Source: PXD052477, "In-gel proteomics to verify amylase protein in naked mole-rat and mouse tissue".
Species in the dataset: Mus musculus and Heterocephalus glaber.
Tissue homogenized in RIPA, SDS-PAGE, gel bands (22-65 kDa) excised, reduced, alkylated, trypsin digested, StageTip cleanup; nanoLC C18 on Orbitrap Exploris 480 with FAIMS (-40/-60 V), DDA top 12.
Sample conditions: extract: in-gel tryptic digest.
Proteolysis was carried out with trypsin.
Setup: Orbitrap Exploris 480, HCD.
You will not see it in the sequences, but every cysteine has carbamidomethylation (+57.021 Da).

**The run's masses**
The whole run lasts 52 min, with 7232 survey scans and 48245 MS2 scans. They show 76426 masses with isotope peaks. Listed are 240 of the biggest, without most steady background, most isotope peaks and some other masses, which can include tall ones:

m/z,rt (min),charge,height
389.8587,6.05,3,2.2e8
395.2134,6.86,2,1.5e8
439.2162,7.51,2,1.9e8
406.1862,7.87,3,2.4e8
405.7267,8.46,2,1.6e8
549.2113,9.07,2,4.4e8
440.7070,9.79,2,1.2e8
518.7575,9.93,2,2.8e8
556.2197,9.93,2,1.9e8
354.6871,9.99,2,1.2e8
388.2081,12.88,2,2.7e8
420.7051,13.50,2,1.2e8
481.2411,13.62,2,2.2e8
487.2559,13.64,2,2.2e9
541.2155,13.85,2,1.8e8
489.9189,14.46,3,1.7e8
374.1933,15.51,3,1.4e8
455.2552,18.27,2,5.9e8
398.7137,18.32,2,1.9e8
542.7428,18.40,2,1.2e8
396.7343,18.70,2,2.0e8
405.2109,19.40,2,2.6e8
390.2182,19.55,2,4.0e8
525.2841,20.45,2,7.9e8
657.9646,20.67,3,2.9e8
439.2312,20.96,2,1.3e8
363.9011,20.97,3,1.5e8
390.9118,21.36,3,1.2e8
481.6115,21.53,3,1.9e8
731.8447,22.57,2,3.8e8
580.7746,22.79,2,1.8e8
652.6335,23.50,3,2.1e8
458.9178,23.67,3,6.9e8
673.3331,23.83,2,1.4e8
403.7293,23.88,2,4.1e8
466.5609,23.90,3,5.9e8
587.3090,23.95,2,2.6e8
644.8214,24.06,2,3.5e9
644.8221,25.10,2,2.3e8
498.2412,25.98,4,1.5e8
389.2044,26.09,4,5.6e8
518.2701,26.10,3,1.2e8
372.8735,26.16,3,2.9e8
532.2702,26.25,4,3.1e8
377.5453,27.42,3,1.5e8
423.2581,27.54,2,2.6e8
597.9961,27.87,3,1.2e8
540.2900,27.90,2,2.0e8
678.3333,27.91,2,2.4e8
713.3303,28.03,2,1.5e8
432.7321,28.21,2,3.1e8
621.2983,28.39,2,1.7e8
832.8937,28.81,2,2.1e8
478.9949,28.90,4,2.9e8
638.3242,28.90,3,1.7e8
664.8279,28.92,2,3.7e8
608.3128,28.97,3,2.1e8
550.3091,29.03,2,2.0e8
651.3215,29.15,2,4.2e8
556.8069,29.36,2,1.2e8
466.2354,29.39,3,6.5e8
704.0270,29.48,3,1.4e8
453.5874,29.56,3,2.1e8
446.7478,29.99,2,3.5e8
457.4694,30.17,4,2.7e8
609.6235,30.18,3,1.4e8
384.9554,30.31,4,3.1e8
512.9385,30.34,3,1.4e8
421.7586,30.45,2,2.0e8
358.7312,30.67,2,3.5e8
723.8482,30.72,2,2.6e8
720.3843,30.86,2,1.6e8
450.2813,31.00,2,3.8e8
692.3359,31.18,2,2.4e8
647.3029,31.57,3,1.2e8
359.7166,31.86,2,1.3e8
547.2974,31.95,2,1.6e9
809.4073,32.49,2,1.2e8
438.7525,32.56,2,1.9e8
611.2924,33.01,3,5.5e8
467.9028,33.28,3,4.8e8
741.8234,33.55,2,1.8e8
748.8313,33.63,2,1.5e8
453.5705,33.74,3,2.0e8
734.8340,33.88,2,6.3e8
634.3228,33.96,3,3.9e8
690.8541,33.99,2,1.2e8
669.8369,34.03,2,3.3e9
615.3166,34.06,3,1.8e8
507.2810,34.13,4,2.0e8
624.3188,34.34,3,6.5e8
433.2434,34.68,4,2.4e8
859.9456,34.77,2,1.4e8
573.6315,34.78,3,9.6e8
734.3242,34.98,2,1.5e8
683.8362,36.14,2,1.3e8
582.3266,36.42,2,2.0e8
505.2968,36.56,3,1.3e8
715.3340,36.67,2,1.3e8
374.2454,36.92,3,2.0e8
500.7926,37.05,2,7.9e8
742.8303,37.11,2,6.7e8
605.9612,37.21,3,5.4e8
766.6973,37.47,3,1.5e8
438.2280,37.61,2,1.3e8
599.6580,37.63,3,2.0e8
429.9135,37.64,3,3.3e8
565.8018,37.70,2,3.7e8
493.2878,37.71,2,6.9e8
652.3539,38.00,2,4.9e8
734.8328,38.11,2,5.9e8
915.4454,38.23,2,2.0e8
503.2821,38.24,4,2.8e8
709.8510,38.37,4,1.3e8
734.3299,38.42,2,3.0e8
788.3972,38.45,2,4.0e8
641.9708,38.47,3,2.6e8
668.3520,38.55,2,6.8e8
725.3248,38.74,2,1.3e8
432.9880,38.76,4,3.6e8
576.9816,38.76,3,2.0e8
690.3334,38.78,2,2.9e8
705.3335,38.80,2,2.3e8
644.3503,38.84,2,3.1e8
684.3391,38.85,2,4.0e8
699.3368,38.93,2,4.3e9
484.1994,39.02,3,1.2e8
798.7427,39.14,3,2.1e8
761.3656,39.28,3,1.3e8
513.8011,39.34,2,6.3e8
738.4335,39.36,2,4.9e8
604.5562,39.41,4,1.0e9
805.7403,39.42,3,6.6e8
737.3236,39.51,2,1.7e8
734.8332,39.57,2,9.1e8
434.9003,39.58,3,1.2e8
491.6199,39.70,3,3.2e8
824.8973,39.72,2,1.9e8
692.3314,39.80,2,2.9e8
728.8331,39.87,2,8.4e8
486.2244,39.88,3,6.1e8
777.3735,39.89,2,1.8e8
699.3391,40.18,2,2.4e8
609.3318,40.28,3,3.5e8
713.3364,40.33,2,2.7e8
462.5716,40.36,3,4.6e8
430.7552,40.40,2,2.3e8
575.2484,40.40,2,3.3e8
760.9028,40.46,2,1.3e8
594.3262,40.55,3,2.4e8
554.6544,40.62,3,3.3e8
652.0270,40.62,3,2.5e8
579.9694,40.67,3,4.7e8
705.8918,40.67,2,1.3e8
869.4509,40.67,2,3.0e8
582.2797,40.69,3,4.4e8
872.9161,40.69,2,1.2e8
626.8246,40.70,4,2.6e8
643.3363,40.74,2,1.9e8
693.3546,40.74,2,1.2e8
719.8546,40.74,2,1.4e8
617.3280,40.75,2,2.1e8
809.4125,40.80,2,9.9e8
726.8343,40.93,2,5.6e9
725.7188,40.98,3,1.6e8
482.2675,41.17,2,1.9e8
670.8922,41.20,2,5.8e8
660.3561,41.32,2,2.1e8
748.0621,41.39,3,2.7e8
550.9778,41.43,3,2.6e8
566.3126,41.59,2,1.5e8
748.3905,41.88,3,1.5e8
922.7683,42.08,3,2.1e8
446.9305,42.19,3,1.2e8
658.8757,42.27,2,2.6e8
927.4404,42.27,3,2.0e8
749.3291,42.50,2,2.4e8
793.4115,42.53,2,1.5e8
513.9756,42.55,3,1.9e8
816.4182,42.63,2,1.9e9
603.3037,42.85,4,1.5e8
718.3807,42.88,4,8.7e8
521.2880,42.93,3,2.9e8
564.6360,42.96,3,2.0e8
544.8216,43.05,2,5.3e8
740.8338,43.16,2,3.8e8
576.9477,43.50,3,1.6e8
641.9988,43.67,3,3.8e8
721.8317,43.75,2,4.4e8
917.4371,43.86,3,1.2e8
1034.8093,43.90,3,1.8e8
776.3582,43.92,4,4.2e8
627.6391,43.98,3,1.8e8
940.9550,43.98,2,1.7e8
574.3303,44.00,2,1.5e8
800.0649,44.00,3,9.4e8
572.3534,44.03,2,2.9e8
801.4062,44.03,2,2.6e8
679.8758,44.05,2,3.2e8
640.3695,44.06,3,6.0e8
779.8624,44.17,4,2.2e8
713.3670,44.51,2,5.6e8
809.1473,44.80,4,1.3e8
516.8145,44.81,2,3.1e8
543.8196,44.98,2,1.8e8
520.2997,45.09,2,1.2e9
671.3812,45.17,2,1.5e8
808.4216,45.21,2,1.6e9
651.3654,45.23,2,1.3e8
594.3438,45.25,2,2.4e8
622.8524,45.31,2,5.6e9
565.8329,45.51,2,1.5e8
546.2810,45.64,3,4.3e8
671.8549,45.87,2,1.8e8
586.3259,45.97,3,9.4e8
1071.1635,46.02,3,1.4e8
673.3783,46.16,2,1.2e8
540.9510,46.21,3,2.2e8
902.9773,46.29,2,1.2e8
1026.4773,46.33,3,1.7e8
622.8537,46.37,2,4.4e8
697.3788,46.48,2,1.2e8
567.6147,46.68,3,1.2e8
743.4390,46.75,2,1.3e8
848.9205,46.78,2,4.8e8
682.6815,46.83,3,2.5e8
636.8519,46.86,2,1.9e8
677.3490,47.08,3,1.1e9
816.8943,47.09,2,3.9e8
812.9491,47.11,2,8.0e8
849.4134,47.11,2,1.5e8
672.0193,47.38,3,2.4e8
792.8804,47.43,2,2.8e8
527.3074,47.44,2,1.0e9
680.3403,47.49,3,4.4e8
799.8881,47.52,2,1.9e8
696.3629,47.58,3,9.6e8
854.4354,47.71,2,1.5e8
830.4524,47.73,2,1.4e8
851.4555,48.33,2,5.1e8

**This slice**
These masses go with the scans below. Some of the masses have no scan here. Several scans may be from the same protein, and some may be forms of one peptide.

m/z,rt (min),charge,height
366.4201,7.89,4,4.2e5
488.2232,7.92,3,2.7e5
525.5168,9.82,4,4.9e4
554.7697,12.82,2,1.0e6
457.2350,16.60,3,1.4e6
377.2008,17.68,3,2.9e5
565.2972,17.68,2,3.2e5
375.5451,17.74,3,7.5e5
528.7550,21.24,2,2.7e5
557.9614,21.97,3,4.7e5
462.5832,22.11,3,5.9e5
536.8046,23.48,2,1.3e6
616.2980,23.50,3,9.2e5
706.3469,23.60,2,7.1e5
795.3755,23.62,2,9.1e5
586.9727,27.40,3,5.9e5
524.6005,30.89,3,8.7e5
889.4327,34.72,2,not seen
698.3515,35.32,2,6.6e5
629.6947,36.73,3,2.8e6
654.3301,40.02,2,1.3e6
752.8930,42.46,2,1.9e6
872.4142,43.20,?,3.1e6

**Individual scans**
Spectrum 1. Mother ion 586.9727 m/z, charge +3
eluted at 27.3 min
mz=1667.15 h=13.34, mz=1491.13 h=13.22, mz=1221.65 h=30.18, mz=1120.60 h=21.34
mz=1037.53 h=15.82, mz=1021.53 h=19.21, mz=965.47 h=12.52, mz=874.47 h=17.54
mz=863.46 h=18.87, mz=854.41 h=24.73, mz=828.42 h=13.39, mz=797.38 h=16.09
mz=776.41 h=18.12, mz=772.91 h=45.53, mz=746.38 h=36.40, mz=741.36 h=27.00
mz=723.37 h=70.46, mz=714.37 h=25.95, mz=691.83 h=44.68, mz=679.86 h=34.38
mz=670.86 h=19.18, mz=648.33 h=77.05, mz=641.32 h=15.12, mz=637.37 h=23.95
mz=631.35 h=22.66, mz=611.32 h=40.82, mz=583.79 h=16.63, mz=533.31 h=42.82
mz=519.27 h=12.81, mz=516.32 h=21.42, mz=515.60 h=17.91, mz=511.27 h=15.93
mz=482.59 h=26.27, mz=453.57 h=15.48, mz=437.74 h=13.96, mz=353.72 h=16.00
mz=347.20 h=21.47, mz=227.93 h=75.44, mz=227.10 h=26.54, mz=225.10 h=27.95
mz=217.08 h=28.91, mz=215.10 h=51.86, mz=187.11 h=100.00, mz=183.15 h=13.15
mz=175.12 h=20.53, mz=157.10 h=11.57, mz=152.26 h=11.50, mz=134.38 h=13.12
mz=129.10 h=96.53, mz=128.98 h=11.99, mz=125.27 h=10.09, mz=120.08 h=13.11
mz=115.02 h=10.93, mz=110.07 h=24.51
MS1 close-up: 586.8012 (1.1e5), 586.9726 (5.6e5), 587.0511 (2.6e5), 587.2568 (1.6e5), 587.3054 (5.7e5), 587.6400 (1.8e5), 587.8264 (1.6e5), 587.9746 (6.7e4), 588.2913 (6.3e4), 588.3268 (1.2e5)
Plausible peptides: {"DVVSHTVSSAKDSVATR": 0.99}
Ion assignments:
ion	m/z
imm. H	110.07
y1	175.12
a2	187.11
b2	215.10
int. SH	225.10
y3	347.20
y14+++	482.59
y10++	511.27
y15+++	515.60
y5	533.31
y12++	611.32
y6	648.33
y13-H2O++	670.86
y13++	679.86
y14-H2O++	714.37
y14++	723.37
y15++	772.91
b10-H2O	965.47
y10	1021.53
y11	1120.60
y12	1221.65

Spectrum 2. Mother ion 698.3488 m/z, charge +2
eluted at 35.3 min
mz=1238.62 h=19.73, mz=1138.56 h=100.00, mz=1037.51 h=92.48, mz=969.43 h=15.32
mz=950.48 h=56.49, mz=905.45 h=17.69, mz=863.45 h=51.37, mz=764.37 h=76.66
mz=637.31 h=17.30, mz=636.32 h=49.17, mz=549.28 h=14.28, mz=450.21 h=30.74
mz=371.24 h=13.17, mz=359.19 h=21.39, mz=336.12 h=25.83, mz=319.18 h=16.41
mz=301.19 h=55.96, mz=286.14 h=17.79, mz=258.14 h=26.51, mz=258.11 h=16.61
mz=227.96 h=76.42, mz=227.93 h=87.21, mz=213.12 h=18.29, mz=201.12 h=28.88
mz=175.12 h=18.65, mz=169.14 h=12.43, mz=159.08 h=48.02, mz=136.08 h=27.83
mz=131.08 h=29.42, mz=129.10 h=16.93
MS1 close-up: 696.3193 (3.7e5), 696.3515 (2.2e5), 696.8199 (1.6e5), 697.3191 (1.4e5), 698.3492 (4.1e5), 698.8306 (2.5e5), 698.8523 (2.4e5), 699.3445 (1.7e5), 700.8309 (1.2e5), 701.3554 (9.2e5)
Plausible peptides: {"SAVTSSVQSVMGSR": 0.99}
Ion assignments:
ion	m/z
a2	131.08
b2	159.08
y1	175.12
int. VT	201.12
b3	258.14
y3	319.18
b4	359.19
y4	450.21
y5	549.28
y6	636.32
y7	764.37
y8	863.45
y9	950.48
y10	1037.51
y11	1138.56

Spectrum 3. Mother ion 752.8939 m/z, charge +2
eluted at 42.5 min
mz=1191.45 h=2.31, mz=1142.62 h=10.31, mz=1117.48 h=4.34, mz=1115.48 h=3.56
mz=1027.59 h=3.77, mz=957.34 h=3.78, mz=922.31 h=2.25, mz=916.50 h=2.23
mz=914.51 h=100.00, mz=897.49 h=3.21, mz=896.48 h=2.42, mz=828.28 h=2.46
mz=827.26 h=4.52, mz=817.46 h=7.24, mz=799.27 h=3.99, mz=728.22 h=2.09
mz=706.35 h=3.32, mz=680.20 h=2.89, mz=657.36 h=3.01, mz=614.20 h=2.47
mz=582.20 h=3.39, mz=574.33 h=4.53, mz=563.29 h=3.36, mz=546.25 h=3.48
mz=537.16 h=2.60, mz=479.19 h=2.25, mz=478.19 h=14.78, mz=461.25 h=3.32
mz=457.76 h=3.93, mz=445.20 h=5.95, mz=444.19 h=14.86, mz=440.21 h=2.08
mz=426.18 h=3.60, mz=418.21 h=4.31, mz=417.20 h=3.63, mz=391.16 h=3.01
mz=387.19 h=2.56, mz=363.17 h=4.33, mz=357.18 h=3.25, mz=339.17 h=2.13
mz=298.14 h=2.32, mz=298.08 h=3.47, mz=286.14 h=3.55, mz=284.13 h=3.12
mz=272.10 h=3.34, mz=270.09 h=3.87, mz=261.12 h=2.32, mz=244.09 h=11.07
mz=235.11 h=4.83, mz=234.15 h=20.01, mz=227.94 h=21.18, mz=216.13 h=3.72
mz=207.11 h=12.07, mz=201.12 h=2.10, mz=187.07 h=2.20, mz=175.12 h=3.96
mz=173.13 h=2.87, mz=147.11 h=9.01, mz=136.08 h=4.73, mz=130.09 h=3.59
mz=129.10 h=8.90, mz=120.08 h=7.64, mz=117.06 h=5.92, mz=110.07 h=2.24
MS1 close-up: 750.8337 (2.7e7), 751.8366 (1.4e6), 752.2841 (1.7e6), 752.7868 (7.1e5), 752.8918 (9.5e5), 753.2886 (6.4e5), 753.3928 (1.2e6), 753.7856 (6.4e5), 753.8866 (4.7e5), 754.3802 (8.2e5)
Plausible peptides: {"SFQDLPGSVLAQSR": 0.99}
Ion assignments:
ion	m/z
imm. F	120.08
y1	175.12
a2	207.11
b2	235.11
int. QD	244.09
int. QDL	357.18
b3	363.17
int. FQD	391.16
y9++	457.76
y4	461.25
b4	478.19
y5	574.33
y8	817.46
y9	914.51
y10	1027.59
y11	1142.62

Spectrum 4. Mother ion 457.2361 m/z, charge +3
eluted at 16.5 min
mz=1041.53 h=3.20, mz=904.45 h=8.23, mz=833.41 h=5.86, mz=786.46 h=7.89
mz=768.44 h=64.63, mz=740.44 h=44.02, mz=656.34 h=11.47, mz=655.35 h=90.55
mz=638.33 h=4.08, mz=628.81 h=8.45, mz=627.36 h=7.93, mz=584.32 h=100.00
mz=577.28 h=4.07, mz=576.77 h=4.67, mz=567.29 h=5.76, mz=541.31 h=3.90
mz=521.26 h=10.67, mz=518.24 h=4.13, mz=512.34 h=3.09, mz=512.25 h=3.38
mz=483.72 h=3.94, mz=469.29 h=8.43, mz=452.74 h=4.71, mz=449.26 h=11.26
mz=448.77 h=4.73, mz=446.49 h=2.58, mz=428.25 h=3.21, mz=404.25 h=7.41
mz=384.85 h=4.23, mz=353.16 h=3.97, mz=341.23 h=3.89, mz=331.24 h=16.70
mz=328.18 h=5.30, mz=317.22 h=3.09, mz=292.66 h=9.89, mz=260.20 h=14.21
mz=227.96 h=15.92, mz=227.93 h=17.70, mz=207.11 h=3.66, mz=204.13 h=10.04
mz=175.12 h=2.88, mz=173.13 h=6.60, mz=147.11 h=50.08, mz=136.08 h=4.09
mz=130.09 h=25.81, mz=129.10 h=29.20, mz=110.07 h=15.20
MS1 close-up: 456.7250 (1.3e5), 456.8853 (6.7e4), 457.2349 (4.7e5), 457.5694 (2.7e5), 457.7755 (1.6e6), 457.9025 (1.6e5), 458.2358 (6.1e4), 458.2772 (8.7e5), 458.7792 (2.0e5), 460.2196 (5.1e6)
Plausible peptides: {"LSQHAYEHSLGK": 0.99}
Ion assignments:
ion	m/z
imm. H	110.07
y1-H2O	129.10
y1-NH3	130.09
imm. Y	136.08
y1	147.11
a2	173.13
y2	204.13
y3	317.22
int. SQH	353.16
y4	404.25
b8++	483.72
y9-H2O++	512.25
b9-H2O++	518.24
y9++	521.26
y5	541.31
y10-NH3++	576.77
y11++	628.81
y7	833.41
y8	904.45
y9	1041.53

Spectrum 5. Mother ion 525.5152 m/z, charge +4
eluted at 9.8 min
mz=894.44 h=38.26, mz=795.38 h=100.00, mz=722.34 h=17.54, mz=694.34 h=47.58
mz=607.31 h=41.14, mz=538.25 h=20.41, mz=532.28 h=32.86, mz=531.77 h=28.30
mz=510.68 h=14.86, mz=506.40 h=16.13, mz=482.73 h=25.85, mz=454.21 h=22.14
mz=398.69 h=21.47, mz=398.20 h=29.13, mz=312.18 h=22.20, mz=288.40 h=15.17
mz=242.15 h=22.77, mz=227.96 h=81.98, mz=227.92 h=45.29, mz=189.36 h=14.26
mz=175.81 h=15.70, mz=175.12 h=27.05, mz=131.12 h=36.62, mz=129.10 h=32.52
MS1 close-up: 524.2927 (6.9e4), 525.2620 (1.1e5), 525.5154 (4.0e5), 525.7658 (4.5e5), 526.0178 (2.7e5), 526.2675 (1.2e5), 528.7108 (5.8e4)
Plausible peptides: {"IQASEKHQDPAVTSSAHHR": 0.90}
Ion assignments:
ion	m/z
y1	175.12
b2	242.15
y2	312.18
y7++	398.20
y10++	531.77
y10++ 13C	532.28
y5	607.31
y6	694.34
y7	795.38
y8	894.44

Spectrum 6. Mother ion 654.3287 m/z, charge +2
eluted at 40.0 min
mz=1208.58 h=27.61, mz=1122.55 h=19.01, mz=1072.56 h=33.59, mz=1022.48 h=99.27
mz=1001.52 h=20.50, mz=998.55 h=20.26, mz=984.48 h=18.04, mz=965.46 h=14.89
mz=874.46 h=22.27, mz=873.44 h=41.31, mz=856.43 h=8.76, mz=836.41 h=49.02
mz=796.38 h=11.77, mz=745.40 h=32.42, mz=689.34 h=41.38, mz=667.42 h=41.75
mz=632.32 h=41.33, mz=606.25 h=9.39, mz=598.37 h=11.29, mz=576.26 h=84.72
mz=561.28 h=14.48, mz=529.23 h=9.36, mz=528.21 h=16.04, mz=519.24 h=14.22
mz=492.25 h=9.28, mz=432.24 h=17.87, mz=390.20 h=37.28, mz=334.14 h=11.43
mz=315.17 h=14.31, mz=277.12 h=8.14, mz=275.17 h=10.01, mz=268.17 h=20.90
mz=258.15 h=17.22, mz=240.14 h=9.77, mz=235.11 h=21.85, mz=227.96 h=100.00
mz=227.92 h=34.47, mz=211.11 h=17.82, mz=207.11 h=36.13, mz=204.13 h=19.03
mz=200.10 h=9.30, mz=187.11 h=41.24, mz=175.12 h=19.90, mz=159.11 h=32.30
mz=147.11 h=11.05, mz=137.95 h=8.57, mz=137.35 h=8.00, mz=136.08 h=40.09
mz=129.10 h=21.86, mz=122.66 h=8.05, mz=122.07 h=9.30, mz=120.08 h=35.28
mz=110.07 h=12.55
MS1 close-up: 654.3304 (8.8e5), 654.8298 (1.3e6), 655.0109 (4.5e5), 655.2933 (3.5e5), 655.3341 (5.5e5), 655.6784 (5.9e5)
Plausible peptides: {"VSVGEFIGEGEGK": 0.99}
Ion assignments:
ion	m/z
imm. F	120.08
y1-H2O	129.10
y1	147.11
a2	159.11
b2	187.11
y2	204.13
b3-H2O	268.17
int. EF	277.12
y3-H2O	315.17
int. GEF	334.14
y4	390.20
y5	519.24
y11++	561.28
y6	576.26
y7	689.34
y8	836.41
y9	965.46
y10	1022.48
y12	1208.58

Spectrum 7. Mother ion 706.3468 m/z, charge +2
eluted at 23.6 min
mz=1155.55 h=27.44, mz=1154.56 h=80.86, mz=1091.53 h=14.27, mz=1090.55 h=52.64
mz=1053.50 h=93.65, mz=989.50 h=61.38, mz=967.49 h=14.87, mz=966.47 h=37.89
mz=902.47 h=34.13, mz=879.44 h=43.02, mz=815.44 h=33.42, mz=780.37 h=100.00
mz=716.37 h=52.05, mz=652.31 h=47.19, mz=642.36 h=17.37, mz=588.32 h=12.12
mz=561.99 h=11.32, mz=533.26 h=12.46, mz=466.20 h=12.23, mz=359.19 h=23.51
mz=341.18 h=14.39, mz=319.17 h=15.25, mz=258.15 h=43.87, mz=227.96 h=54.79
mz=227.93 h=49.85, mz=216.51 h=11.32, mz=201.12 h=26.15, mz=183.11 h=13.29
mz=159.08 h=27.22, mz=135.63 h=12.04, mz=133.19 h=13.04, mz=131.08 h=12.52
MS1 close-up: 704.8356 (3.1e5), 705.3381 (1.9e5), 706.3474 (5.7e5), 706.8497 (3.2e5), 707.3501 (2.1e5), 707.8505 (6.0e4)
Relative to scan 2, the neutral mass is about 16.00 Da heavier. The peaks in common include scan 2's b2, b3, b4 and y3. Moved by the same mass: that scan's y4 to 466.20, y6 to 652.31, y7 to 780.37, y8 to 879.44, y9 to 966.47.
Plausible peptides: {"SAVTSSVQSVM[Oxidation]GSR": 0.99}
Ion assignments:
ion	m/z
a2	131.08
b2	159.08
int. VT-H2O	183.11
int. VT	201.12
b3	258.15
y3	319.17
b4-H2O	341.18
b4	359.19
y4	466.20
b6	533.26
y6	652.31
y7-CH4SO	716.37
y7	780.37
y8-CH4SO	815.44
y8	879.44
y9-CH4SO	902.47
y9	966.47
y10-CH4SO	989.50
y10	1053.50
y11-CH4SO	1090.55
y11	1154.56

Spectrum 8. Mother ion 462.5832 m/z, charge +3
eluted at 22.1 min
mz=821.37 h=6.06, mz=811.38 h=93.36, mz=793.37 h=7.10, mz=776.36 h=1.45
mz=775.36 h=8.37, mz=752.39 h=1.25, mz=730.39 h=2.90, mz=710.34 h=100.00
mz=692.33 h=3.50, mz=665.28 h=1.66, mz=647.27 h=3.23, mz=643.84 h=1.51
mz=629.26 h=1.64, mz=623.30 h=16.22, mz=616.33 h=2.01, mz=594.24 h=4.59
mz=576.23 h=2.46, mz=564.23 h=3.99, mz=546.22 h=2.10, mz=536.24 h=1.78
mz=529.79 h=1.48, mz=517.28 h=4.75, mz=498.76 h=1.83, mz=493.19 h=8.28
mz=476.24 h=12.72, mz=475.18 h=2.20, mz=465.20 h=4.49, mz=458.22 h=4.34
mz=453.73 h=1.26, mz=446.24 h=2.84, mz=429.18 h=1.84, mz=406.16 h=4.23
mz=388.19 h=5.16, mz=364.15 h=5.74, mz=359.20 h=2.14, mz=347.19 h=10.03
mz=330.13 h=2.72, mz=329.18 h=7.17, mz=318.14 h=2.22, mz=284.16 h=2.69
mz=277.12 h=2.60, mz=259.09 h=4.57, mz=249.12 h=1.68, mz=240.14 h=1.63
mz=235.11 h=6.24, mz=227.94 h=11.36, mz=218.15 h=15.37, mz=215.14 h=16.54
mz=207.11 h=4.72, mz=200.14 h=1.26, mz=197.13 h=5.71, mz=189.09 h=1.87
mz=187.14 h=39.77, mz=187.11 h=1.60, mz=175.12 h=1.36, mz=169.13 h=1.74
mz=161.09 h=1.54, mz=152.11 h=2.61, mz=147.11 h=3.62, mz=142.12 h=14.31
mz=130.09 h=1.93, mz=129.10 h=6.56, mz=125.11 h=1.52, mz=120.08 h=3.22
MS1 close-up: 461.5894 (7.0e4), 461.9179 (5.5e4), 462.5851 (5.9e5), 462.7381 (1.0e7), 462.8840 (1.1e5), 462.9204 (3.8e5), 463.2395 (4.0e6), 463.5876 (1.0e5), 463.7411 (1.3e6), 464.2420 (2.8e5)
Plausible peptides: {"VDLAEKNVASPSR": 0.80}
Ion assignments:
ion	m/z
y1	175.12
a2	187.11
y3	359.20
y4	446.24
y5	517.28
y10++	529.79
y12++	643.84
y7	730.39
b7-H2O	752.39

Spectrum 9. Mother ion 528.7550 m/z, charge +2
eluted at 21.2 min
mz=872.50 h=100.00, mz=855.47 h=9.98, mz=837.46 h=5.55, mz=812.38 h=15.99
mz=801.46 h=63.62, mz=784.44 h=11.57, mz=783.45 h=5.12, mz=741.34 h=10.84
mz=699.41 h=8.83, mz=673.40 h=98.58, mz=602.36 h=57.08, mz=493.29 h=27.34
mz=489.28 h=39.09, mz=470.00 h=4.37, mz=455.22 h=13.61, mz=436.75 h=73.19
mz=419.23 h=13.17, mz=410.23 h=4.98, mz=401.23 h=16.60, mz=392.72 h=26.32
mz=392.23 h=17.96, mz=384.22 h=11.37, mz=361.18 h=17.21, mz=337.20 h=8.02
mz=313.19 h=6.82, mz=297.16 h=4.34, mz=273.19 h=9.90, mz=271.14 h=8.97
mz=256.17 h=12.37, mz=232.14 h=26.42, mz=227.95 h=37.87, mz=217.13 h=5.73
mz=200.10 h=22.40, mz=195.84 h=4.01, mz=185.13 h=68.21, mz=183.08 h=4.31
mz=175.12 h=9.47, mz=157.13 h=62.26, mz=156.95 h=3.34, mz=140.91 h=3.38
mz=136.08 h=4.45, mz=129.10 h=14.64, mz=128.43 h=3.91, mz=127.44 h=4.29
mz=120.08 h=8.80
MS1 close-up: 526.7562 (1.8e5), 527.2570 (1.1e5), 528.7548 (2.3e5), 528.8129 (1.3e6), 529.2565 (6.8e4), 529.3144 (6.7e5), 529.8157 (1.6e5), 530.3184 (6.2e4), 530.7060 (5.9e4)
Plausible peptides: no peptide assigned

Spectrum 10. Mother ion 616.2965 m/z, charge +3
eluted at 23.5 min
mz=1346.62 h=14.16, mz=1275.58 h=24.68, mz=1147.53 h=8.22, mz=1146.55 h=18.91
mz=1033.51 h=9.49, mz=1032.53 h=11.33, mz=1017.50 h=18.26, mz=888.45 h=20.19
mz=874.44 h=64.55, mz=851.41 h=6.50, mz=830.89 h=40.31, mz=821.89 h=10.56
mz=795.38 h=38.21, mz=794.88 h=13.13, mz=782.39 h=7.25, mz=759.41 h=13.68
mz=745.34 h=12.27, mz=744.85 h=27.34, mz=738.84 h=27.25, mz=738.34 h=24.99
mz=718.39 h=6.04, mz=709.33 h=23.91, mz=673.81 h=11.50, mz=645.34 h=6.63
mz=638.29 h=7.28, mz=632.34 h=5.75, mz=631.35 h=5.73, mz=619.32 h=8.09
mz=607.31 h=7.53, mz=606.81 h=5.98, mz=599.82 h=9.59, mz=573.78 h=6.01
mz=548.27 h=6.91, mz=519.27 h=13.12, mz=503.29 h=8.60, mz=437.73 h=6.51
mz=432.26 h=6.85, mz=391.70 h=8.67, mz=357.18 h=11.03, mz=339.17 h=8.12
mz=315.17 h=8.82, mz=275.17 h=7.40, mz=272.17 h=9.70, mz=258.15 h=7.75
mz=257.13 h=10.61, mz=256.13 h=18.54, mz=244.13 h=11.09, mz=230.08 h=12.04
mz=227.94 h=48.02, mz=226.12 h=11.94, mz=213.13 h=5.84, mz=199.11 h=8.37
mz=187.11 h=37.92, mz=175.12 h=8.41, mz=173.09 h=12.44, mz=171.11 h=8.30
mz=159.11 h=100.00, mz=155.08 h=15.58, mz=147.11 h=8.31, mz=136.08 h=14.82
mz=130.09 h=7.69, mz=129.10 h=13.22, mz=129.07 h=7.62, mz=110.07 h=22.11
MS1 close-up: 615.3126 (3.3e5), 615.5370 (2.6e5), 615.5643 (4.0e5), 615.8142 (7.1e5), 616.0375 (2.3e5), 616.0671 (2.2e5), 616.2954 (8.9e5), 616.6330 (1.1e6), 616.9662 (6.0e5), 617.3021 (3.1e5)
Plausible peptides: {"SVATAAAEEEEQQAREK": 0.99}
Ion assignments:
ion	m/z
y1-H2O	129.10
y1-NH3	130.09
y1	147.11
int. AT-H2O	155.08
a2	159.11
int. VA	171.11
int. AT	173.09
b2	187.11
int. ATA-H2O	226.12
int. ATA	244.13
int. QQ	257.13
b3	258.15
int. ATAA	315.17
y3	432.26
y4	503.29
y9++	573.78
y5	631.35
y10++	638.29
y11++	673.81
y12++	709.33
y13++	744.85
y6	759.41
y14++	795.38
y15-H2O++	821.89
y15++	830.89
y7	888.45
y8	1017.50
y9	1146.55
y10	1275.58
y11	1346.62
Further peaks fit a co-eluting peptide: TPGTPGTPSYPR [z=2] - y1 175.12, b2 199.11, b3 256.13, y2 272.17, b4 357.18, y5 619.32, y8 874.44

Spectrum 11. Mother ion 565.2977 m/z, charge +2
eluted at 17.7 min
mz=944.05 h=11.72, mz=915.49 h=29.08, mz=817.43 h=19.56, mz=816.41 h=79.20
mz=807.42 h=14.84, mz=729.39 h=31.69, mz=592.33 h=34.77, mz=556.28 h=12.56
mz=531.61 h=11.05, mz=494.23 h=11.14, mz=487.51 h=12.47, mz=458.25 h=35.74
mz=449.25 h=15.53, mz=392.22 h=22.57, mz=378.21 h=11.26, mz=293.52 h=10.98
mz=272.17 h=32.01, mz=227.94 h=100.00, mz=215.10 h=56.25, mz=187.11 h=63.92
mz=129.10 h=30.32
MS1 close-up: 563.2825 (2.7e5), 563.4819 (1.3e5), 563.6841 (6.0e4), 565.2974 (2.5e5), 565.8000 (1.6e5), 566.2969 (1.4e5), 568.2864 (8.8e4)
Relative to scan 1, this peptide measures about 629.32 Da lighter. The peaks in common include scan 1's b2. Moved by the same mass, divided by the ion's charge: scan 1's y10 to 392.22 (y4 here), y12 to 592.33 (y6 here), y15++ to 458.25 (y9++ here).
Plausible peptides: {"DVVSHTVSSAK": 0.99}
Ion assignments:
ion	m/z
y1-H2O	129.10
a2	187.11
b2	215.10
y4	392.22
y9-H2O++	449.25
y9++	458.25
y6	592.33
y7	729.39
y9	915.49

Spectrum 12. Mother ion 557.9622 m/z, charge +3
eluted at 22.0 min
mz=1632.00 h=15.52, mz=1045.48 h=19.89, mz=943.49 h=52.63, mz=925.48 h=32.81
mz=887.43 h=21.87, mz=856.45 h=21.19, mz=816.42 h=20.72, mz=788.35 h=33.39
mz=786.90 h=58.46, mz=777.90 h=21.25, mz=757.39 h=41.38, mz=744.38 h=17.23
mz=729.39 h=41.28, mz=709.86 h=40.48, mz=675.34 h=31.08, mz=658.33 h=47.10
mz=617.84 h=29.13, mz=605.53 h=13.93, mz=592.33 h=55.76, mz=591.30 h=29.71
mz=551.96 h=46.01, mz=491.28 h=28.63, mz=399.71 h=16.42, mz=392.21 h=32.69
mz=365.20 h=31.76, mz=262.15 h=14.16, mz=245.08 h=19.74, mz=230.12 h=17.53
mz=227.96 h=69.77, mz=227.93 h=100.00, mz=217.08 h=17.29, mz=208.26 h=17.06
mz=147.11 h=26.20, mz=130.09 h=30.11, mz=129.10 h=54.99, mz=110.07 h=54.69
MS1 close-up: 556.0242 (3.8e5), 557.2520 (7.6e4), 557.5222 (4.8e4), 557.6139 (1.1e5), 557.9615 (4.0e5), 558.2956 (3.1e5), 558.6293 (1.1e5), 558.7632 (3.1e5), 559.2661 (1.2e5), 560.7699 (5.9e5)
Relative to scan 11, the neutral mass is about 542.28 Da heavier. The peaks in common include scan 11's y4, y6 and y7. Shifted by that mass: scan 11's b2 to 757.39 (b7 here).
Plausible peptides: {"VSEARDVVSHTVSSAK": 0.99}
Ion assignments:
ion	m/z
imm. H	110.07
y1-H2O	129.10
y1-NH3	130.09
y1	147.11
int. SE	217.08
y7++	365.20
y4	392.21
y8-H2O++	399.71
y5	491.28
precursor-H2O+++	551.96
b11++	591.30
y6	592.33
b6	658.33
b13-H2O++	675.34
y7	729.39
b7	757.39
y15-H2O++	777.90
y15++	786.90
y8	816.42
b8	856.45
b9-H2O	925.48
b9	943.49

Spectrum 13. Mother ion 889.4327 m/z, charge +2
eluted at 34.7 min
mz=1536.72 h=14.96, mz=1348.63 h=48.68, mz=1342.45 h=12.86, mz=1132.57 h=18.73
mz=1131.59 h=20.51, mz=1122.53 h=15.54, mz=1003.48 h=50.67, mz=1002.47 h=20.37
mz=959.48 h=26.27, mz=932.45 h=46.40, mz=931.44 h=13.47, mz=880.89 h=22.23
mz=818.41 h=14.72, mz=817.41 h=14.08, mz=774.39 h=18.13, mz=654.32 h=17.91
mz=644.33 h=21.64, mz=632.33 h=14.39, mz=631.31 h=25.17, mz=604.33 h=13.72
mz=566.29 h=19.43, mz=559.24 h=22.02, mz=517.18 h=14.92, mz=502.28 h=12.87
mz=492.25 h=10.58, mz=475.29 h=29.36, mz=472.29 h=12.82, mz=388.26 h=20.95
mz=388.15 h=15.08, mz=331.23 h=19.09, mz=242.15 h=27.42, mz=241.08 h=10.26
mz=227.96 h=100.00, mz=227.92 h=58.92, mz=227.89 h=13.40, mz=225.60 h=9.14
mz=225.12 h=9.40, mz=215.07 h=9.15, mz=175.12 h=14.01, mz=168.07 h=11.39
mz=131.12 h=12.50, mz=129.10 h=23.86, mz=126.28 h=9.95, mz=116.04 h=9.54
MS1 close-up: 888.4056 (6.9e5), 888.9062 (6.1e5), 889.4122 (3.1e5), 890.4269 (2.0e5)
Plausible peptides: {"LQTSPEYGQGMNPISR": 0.90}
Ion assignments:
ion	m/z
y1	175.12
b2-NH3	225.12
b2	242.15
y4	472.29
y7	774.39
y9	959.48
y10	1122.53
y12	1348.63
y14	1536.72

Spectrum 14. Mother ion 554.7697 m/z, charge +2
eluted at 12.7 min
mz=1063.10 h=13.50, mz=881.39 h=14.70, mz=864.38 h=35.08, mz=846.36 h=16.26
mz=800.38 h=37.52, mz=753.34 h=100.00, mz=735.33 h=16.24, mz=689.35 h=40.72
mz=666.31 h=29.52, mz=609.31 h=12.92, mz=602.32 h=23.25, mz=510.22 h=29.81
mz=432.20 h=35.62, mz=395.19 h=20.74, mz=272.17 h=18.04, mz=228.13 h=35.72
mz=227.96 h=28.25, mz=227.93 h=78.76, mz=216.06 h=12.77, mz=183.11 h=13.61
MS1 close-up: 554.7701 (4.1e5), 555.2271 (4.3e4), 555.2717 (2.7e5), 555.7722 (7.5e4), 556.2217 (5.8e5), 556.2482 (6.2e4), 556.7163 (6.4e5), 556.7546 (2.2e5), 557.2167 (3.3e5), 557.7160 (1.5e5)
Plausible peptides: {"GAVQSGVDM[Oxidation]TK": 0.99}
Ion assignments:
ion	m/z
b3	228.13
y3	395.19
y8-H2O++	432.20
y4	510.22
y6	666.31
y7-CH4SO	689.35
y7-H2O	735.33
y7	753.34
y8-NH3	864.38
y8	881.39

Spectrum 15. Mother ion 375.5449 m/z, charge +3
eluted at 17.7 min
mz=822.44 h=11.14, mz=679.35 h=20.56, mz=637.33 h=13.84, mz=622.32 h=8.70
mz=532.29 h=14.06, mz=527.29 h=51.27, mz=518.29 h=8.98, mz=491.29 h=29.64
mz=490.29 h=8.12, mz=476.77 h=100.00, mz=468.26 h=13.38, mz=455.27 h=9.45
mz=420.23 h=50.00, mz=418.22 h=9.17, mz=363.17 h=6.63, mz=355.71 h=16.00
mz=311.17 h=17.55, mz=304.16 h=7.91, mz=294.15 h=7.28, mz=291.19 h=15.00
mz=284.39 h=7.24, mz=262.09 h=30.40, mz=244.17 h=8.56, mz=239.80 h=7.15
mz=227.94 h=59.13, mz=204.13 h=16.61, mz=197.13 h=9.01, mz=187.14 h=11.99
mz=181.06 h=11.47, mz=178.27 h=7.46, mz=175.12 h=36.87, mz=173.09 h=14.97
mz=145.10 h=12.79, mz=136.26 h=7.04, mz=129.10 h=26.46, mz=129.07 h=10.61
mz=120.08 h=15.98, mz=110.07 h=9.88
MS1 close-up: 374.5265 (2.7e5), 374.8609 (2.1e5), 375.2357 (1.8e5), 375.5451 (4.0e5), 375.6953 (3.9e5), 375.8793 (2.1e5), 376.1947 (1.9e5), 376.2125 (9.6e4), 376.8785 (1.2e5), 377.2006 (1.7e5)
Plausible peptides: {"ATLEEHLRR": 0.99}
Ion assignments:
ion	m/z
imm. H	110.07
a2	145.10
b2	173.09
y1	175.12
y4++	291.19
y5++	355.71
y6++	420.23
y7-NH3++	468.26
y7++	476.77
y8-H2O++	518.29
y8++	527.29

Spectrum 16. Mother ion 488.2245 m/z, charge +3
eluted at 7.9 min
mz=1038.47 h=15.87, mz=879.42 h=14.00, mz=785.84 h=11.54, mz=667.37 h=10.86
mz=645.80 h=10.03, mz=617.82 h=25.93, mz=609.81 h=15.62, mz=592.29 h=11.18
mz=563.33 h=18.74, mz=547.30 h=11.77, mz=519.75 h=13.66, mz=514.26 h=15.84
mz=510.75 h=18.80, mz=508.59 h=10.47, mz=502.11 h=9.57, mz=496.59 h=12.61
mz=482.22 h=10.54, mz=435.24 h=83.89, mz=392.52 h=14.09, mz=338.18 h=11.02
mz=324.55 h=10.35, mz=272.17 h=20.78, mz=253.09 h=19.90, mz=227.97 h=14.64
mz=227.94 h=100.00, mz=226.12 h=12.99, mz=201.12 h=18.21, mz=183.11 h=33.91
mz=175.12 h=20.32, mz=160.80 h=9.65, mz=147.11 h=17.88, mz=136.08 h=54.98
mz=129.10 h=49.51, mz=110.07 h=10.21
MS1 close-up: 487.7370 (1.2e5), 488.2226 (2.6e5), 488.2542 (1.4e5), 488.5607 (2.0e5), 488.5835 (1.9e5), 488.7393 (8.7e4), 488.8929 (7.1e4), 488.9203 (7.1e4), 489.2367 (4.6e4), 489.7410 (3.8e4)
Plausible peptides: {"ATDHGSESDKPYR": 0.95}
Ion assignments:
ion	m/z
imm. H	110.07
imm. Y	136.08
y1	175.12
y2	338.18
y3	435.24
precursor-H2O+++	482.22
y9-H2O++	510.75
y9++	519.75
y4	563.33
y11++	645.80
y9	1038.47

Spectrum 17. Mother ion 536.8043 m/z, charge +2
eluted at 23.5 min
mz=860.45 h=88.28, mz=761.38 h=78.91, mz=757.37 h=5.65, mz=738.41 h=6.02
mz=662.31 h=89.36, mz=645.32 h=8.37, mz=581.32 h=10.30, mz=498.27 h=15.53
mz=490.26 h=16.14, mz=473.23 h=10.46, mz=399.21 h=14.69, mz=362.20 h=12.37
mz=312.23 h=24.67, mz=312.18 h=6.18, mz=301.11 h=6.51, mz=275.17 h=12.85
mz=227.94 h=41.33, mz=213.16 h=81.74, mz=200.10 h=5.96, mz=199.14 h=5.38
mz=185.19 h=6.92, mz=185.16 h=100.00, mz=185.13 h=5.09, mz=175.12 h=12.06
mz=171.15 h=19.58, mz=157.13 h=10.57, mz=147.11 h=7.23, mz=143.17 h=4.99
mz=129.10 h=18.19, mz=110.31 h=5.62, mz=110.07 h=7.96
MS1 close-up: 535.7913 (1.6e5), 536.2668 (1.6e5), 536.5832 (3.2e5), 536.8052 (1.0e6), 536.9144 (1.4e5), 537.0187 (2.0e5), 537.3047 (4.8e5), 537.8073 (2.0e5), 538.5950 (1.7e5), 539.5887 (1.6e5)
Plausible peptides: {"VIVVGDQSAGK": 0.99}
Ion assignments:
ion	m/z
y1-H2O	129.10
y1	147.11
int. VV-CO	171.15
a2	185.16
int. VV	199.14
b2	213.16
y3	275.17
int. GDQ	301.11
b3	312.23
y4	362.20
y5-NH3	473.23
y5	490.26
y7	662.31
y8	761.38
y9	860.45

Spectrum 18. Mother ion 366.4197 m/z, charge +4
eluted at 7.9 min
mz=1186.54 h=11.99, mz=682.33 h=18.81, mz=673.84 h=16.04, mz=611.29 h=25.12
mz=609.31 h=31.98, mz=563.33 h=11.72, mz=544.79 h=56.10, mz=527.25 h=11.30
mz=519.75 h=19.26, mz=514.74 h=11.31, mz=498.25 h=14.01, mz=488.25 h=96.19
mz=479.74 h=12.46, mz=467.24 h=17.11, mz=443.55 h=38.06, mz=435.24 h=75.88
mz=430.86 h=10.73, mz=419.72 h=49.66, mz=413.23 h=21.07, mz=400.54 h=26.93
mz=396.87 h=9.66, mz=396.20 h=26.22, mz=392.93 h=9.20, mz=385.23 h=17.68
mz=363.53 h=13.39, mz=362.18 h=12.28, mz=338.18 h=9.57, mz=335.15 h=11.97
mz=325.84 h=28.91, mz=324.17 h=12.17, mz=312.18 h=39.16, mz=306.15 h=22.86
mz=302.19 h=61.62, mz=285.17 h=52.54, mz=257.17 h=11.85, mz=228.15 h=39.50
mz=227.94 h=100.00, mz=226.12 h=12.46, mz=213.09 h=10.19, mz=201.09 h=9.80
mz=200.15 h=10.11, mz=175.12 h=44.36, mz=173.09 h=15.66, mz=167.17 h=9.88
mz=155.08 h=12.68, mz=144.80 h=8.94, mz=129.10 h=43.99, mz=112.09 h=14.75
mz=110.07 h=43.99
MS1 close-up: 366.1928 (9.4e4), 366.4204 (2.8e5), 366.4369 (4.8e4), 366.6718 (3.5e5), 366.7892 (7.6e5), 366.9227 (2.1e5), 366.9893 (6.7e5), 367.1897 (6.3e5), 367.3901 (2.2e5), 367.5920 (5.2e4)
Same neutral mass as scan 16, at another charge and at about the same time. Shared peaks include scan 16's y1, y2, y3, y4 and y9++.
Plausible peptides: {"ATDHGSESDKPYR": 0.85}
Ion assignments:
ion	m/z
imm. H	110.07
imm. R-NH3	112.09
b2-H2O	155.08
b2	173.09
y1	175.12
b4++	213.09
y2	338.18
y11+++	430.86
y3	435.24
y9++	519.75
y4	563.33

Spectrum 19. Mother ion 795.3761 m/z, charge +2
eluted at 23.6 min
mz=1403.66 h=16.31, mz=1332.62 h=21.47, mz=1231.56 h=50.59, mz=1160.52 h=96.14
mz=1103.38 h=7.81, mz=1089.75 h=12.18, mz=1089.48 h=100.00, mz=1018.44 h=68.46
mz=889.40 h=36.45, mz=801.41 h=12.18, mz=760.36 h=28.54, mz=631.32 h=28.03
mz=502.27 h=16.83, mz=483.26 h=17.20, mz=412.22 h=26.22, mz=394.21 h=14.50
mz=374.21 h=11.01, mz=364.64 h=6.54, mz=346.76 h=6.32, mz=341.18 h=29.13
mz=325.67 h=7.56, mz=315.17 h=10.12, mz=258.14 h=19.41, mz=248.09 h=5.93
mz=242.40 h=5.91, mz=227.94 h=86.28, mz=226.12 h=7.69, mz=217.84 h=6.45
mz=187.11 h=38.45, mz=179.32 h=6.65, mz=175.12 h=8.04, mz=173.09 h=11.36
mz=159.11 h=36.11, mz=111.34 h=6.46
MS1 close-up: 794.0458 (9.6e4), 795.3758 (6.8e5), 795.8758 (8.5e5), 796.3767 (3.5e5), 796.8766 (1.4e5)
Against scan 10, this peptide measures about 257.13 Da lighter. The peaks in common include scan 10's b2 and b3. Moved by the same mass: scan 10's y5 to 374.21 (y3 here), y6 to 502.27 (y4 here), y7 to 631.32 (y5 here), y8 to 760.36 (y6 here), y9 to 889.40 (y7 here).
Plausible peptides: {"SVATAAAEEEEQQAR": 0.99}
Ion assignments:
ion	m/z
a2	159.11
int. AT	173.09
y1	175.12
b2	187.11
b3	258.14
int. ATAA	315.17
b4-H2O	341.18
y3	374.21
b5-H2O	412.22
b6-H2O	483.26
y4	502.27
y5	631.32
y6	760.36
y7	889.40
y8	1018.44
y9	1089.48
y10	1160.52
y11	1231.56
y12	1332.62
y13	1403.66

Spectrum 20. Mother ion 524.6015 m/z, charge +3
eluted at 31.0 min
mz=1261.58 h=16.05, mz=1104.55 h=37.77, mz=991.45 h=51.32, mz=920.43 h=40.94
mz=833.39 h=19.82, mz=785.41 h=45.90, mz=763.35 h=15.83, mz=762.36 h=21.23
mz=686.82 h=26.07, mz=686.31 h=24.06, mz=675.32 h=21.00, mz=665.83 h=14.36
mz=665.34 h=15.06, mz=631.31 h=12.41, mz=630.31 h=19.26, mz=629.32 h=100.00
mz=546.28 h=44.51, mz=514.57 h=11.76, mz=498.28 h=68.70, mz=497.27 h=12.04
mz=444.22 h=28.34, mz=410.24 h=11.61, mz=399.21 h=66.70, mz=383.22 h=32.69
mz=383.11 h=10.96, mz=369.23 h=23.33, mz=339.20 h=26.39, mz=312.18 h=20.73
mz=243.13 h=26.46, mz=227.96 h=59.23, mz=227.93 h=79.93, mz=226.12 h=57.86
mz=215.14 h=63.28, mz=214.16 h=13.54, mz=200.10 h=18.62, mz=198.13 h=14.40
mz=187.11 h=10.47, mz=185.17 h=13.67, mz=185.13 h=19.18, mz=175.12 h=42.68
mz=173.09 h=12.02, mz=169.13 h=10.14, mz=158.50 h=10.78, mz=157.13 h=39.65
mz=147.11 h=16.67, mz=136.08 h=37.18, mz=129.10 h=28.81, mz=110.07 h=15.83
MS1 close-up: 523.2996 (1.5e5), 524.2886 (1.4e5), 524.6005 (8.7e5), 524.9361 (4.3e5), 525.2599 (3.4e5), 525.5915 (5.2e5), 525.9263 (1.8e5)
Plausible peptides: {"LEPQLASASEYAHR": 0.99}
Ion assignments:
ion	m/z
imm. H	110.07
imm. Y	136.08
y1	175.12
a2	215.14
b2	243.13
y2	312.18
int. PQL	339.20
y3	383.22
int. PQLA	410.24
y4	546.28
y12++	665.34
y5	675.32
y6	762.36
y7	833.39
y8	920.43
y9	991.45
y10	1104.55

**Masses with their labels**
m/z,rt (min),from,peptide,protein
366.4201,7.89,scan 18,ATDHGSESDKPYR,OPA1
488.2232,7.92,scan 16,ATDHGSESDKPYR,OPA1
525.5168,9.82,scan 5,IQASEKHQDPAVTSSAHHR,Cep170
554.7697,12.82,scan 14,GAVQSGVDM[Oxidation]TK,Perilipin (G5C0R4)
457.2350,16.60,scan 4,LSQHAYEHSLGK,Perilipin (G5C0R4)
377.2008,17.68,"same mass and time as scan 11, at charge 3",DVVSHTVSSAK,Perilipin (G5C0R4)
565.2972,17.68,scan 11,DVVSHTVSSAK,Perilipin (G5C0R4)
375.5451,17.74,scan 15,ATLEEHLRR,Cep170
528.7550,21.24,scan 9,no label,-
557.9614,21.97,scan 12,VSEARDVVSHTVSSAK,Perilipin (G5C0R4)
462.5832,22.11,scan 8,VDLAEKNVASPSR (uncertain),"OPA1, if the peptide is right"
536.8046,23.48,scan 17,VIVVGDQSAGK,OPA1
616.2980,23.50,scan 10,SVATAAAEEEEQQAREK,Slc7a5
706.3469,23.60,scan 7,SAVTSSVQSVM[Oxidation]GSR,Perilipin (G5C0R4)
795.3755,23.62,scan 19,SVATAAAEEEEQQAR,Slc7a5
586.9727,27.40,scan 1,DVVSHTVSSAKDSVATR,Perilipin (G5C0R4)
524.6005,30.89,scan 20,LEPQLASASEYAHR,Perilipin (G5C0R4)
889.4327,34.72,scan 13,LQTSPEYGQGMNPISR,Stau1
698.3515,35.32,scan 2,SAVTSSVQSVMGSR,Perilipin (G5C0R4)
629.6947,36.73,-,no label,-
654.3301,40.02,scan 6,VSVGEFIGEGEGK,Stau1
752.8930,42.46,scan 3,SFQDLPGSVLAQSR,Perilipin (G5C0R4)
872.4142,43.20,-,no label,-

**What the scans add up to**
- Scans 1, 2, 3, 4, 7, 11, 12, 14 and 20: 8 peptides of Perilipin (GW7_20501, G5C0R4, Heterocephalus glaber). These scans cover residues 132-145, 176-197, 207-231, 297-308 and 427-440 of its 484 residues.
- Scans 5 and 15: 2 peptides of Centrosomal protein of 170 kDa (Cep170, A0AAX6TKA0, Heterocephalus glaber). These scans cover residues 393-401 and 412-430 of its 1593 residues.
- Scans 6 and 13: 2 peptides of Double-stranded RNA-binding protein Staufen homolog 1 (Stau1, A0AAX6PSQ8, Heterocephalus glaber). These scans cover residues 226-238 and 281-296 of its 583 residues.
- Scans 10 and 19: 2 peptides of Large neutral amino acids transporter small subunit 1 (Slc7a5, A0AAX6P3D9, Heterocephalus glaber). These scans cover residues 10-26 of its 511 residues.
- Scans 16, 17 and 18: 2 peptides of Dynamin-like GTPase OPA1, mitochondrial (OPA1, A0A0P6JUR1, Heterocephalus glaber). These scans cover residues 213-225 and 346-356 of its 1015 residues. Scan 8 may belong here too.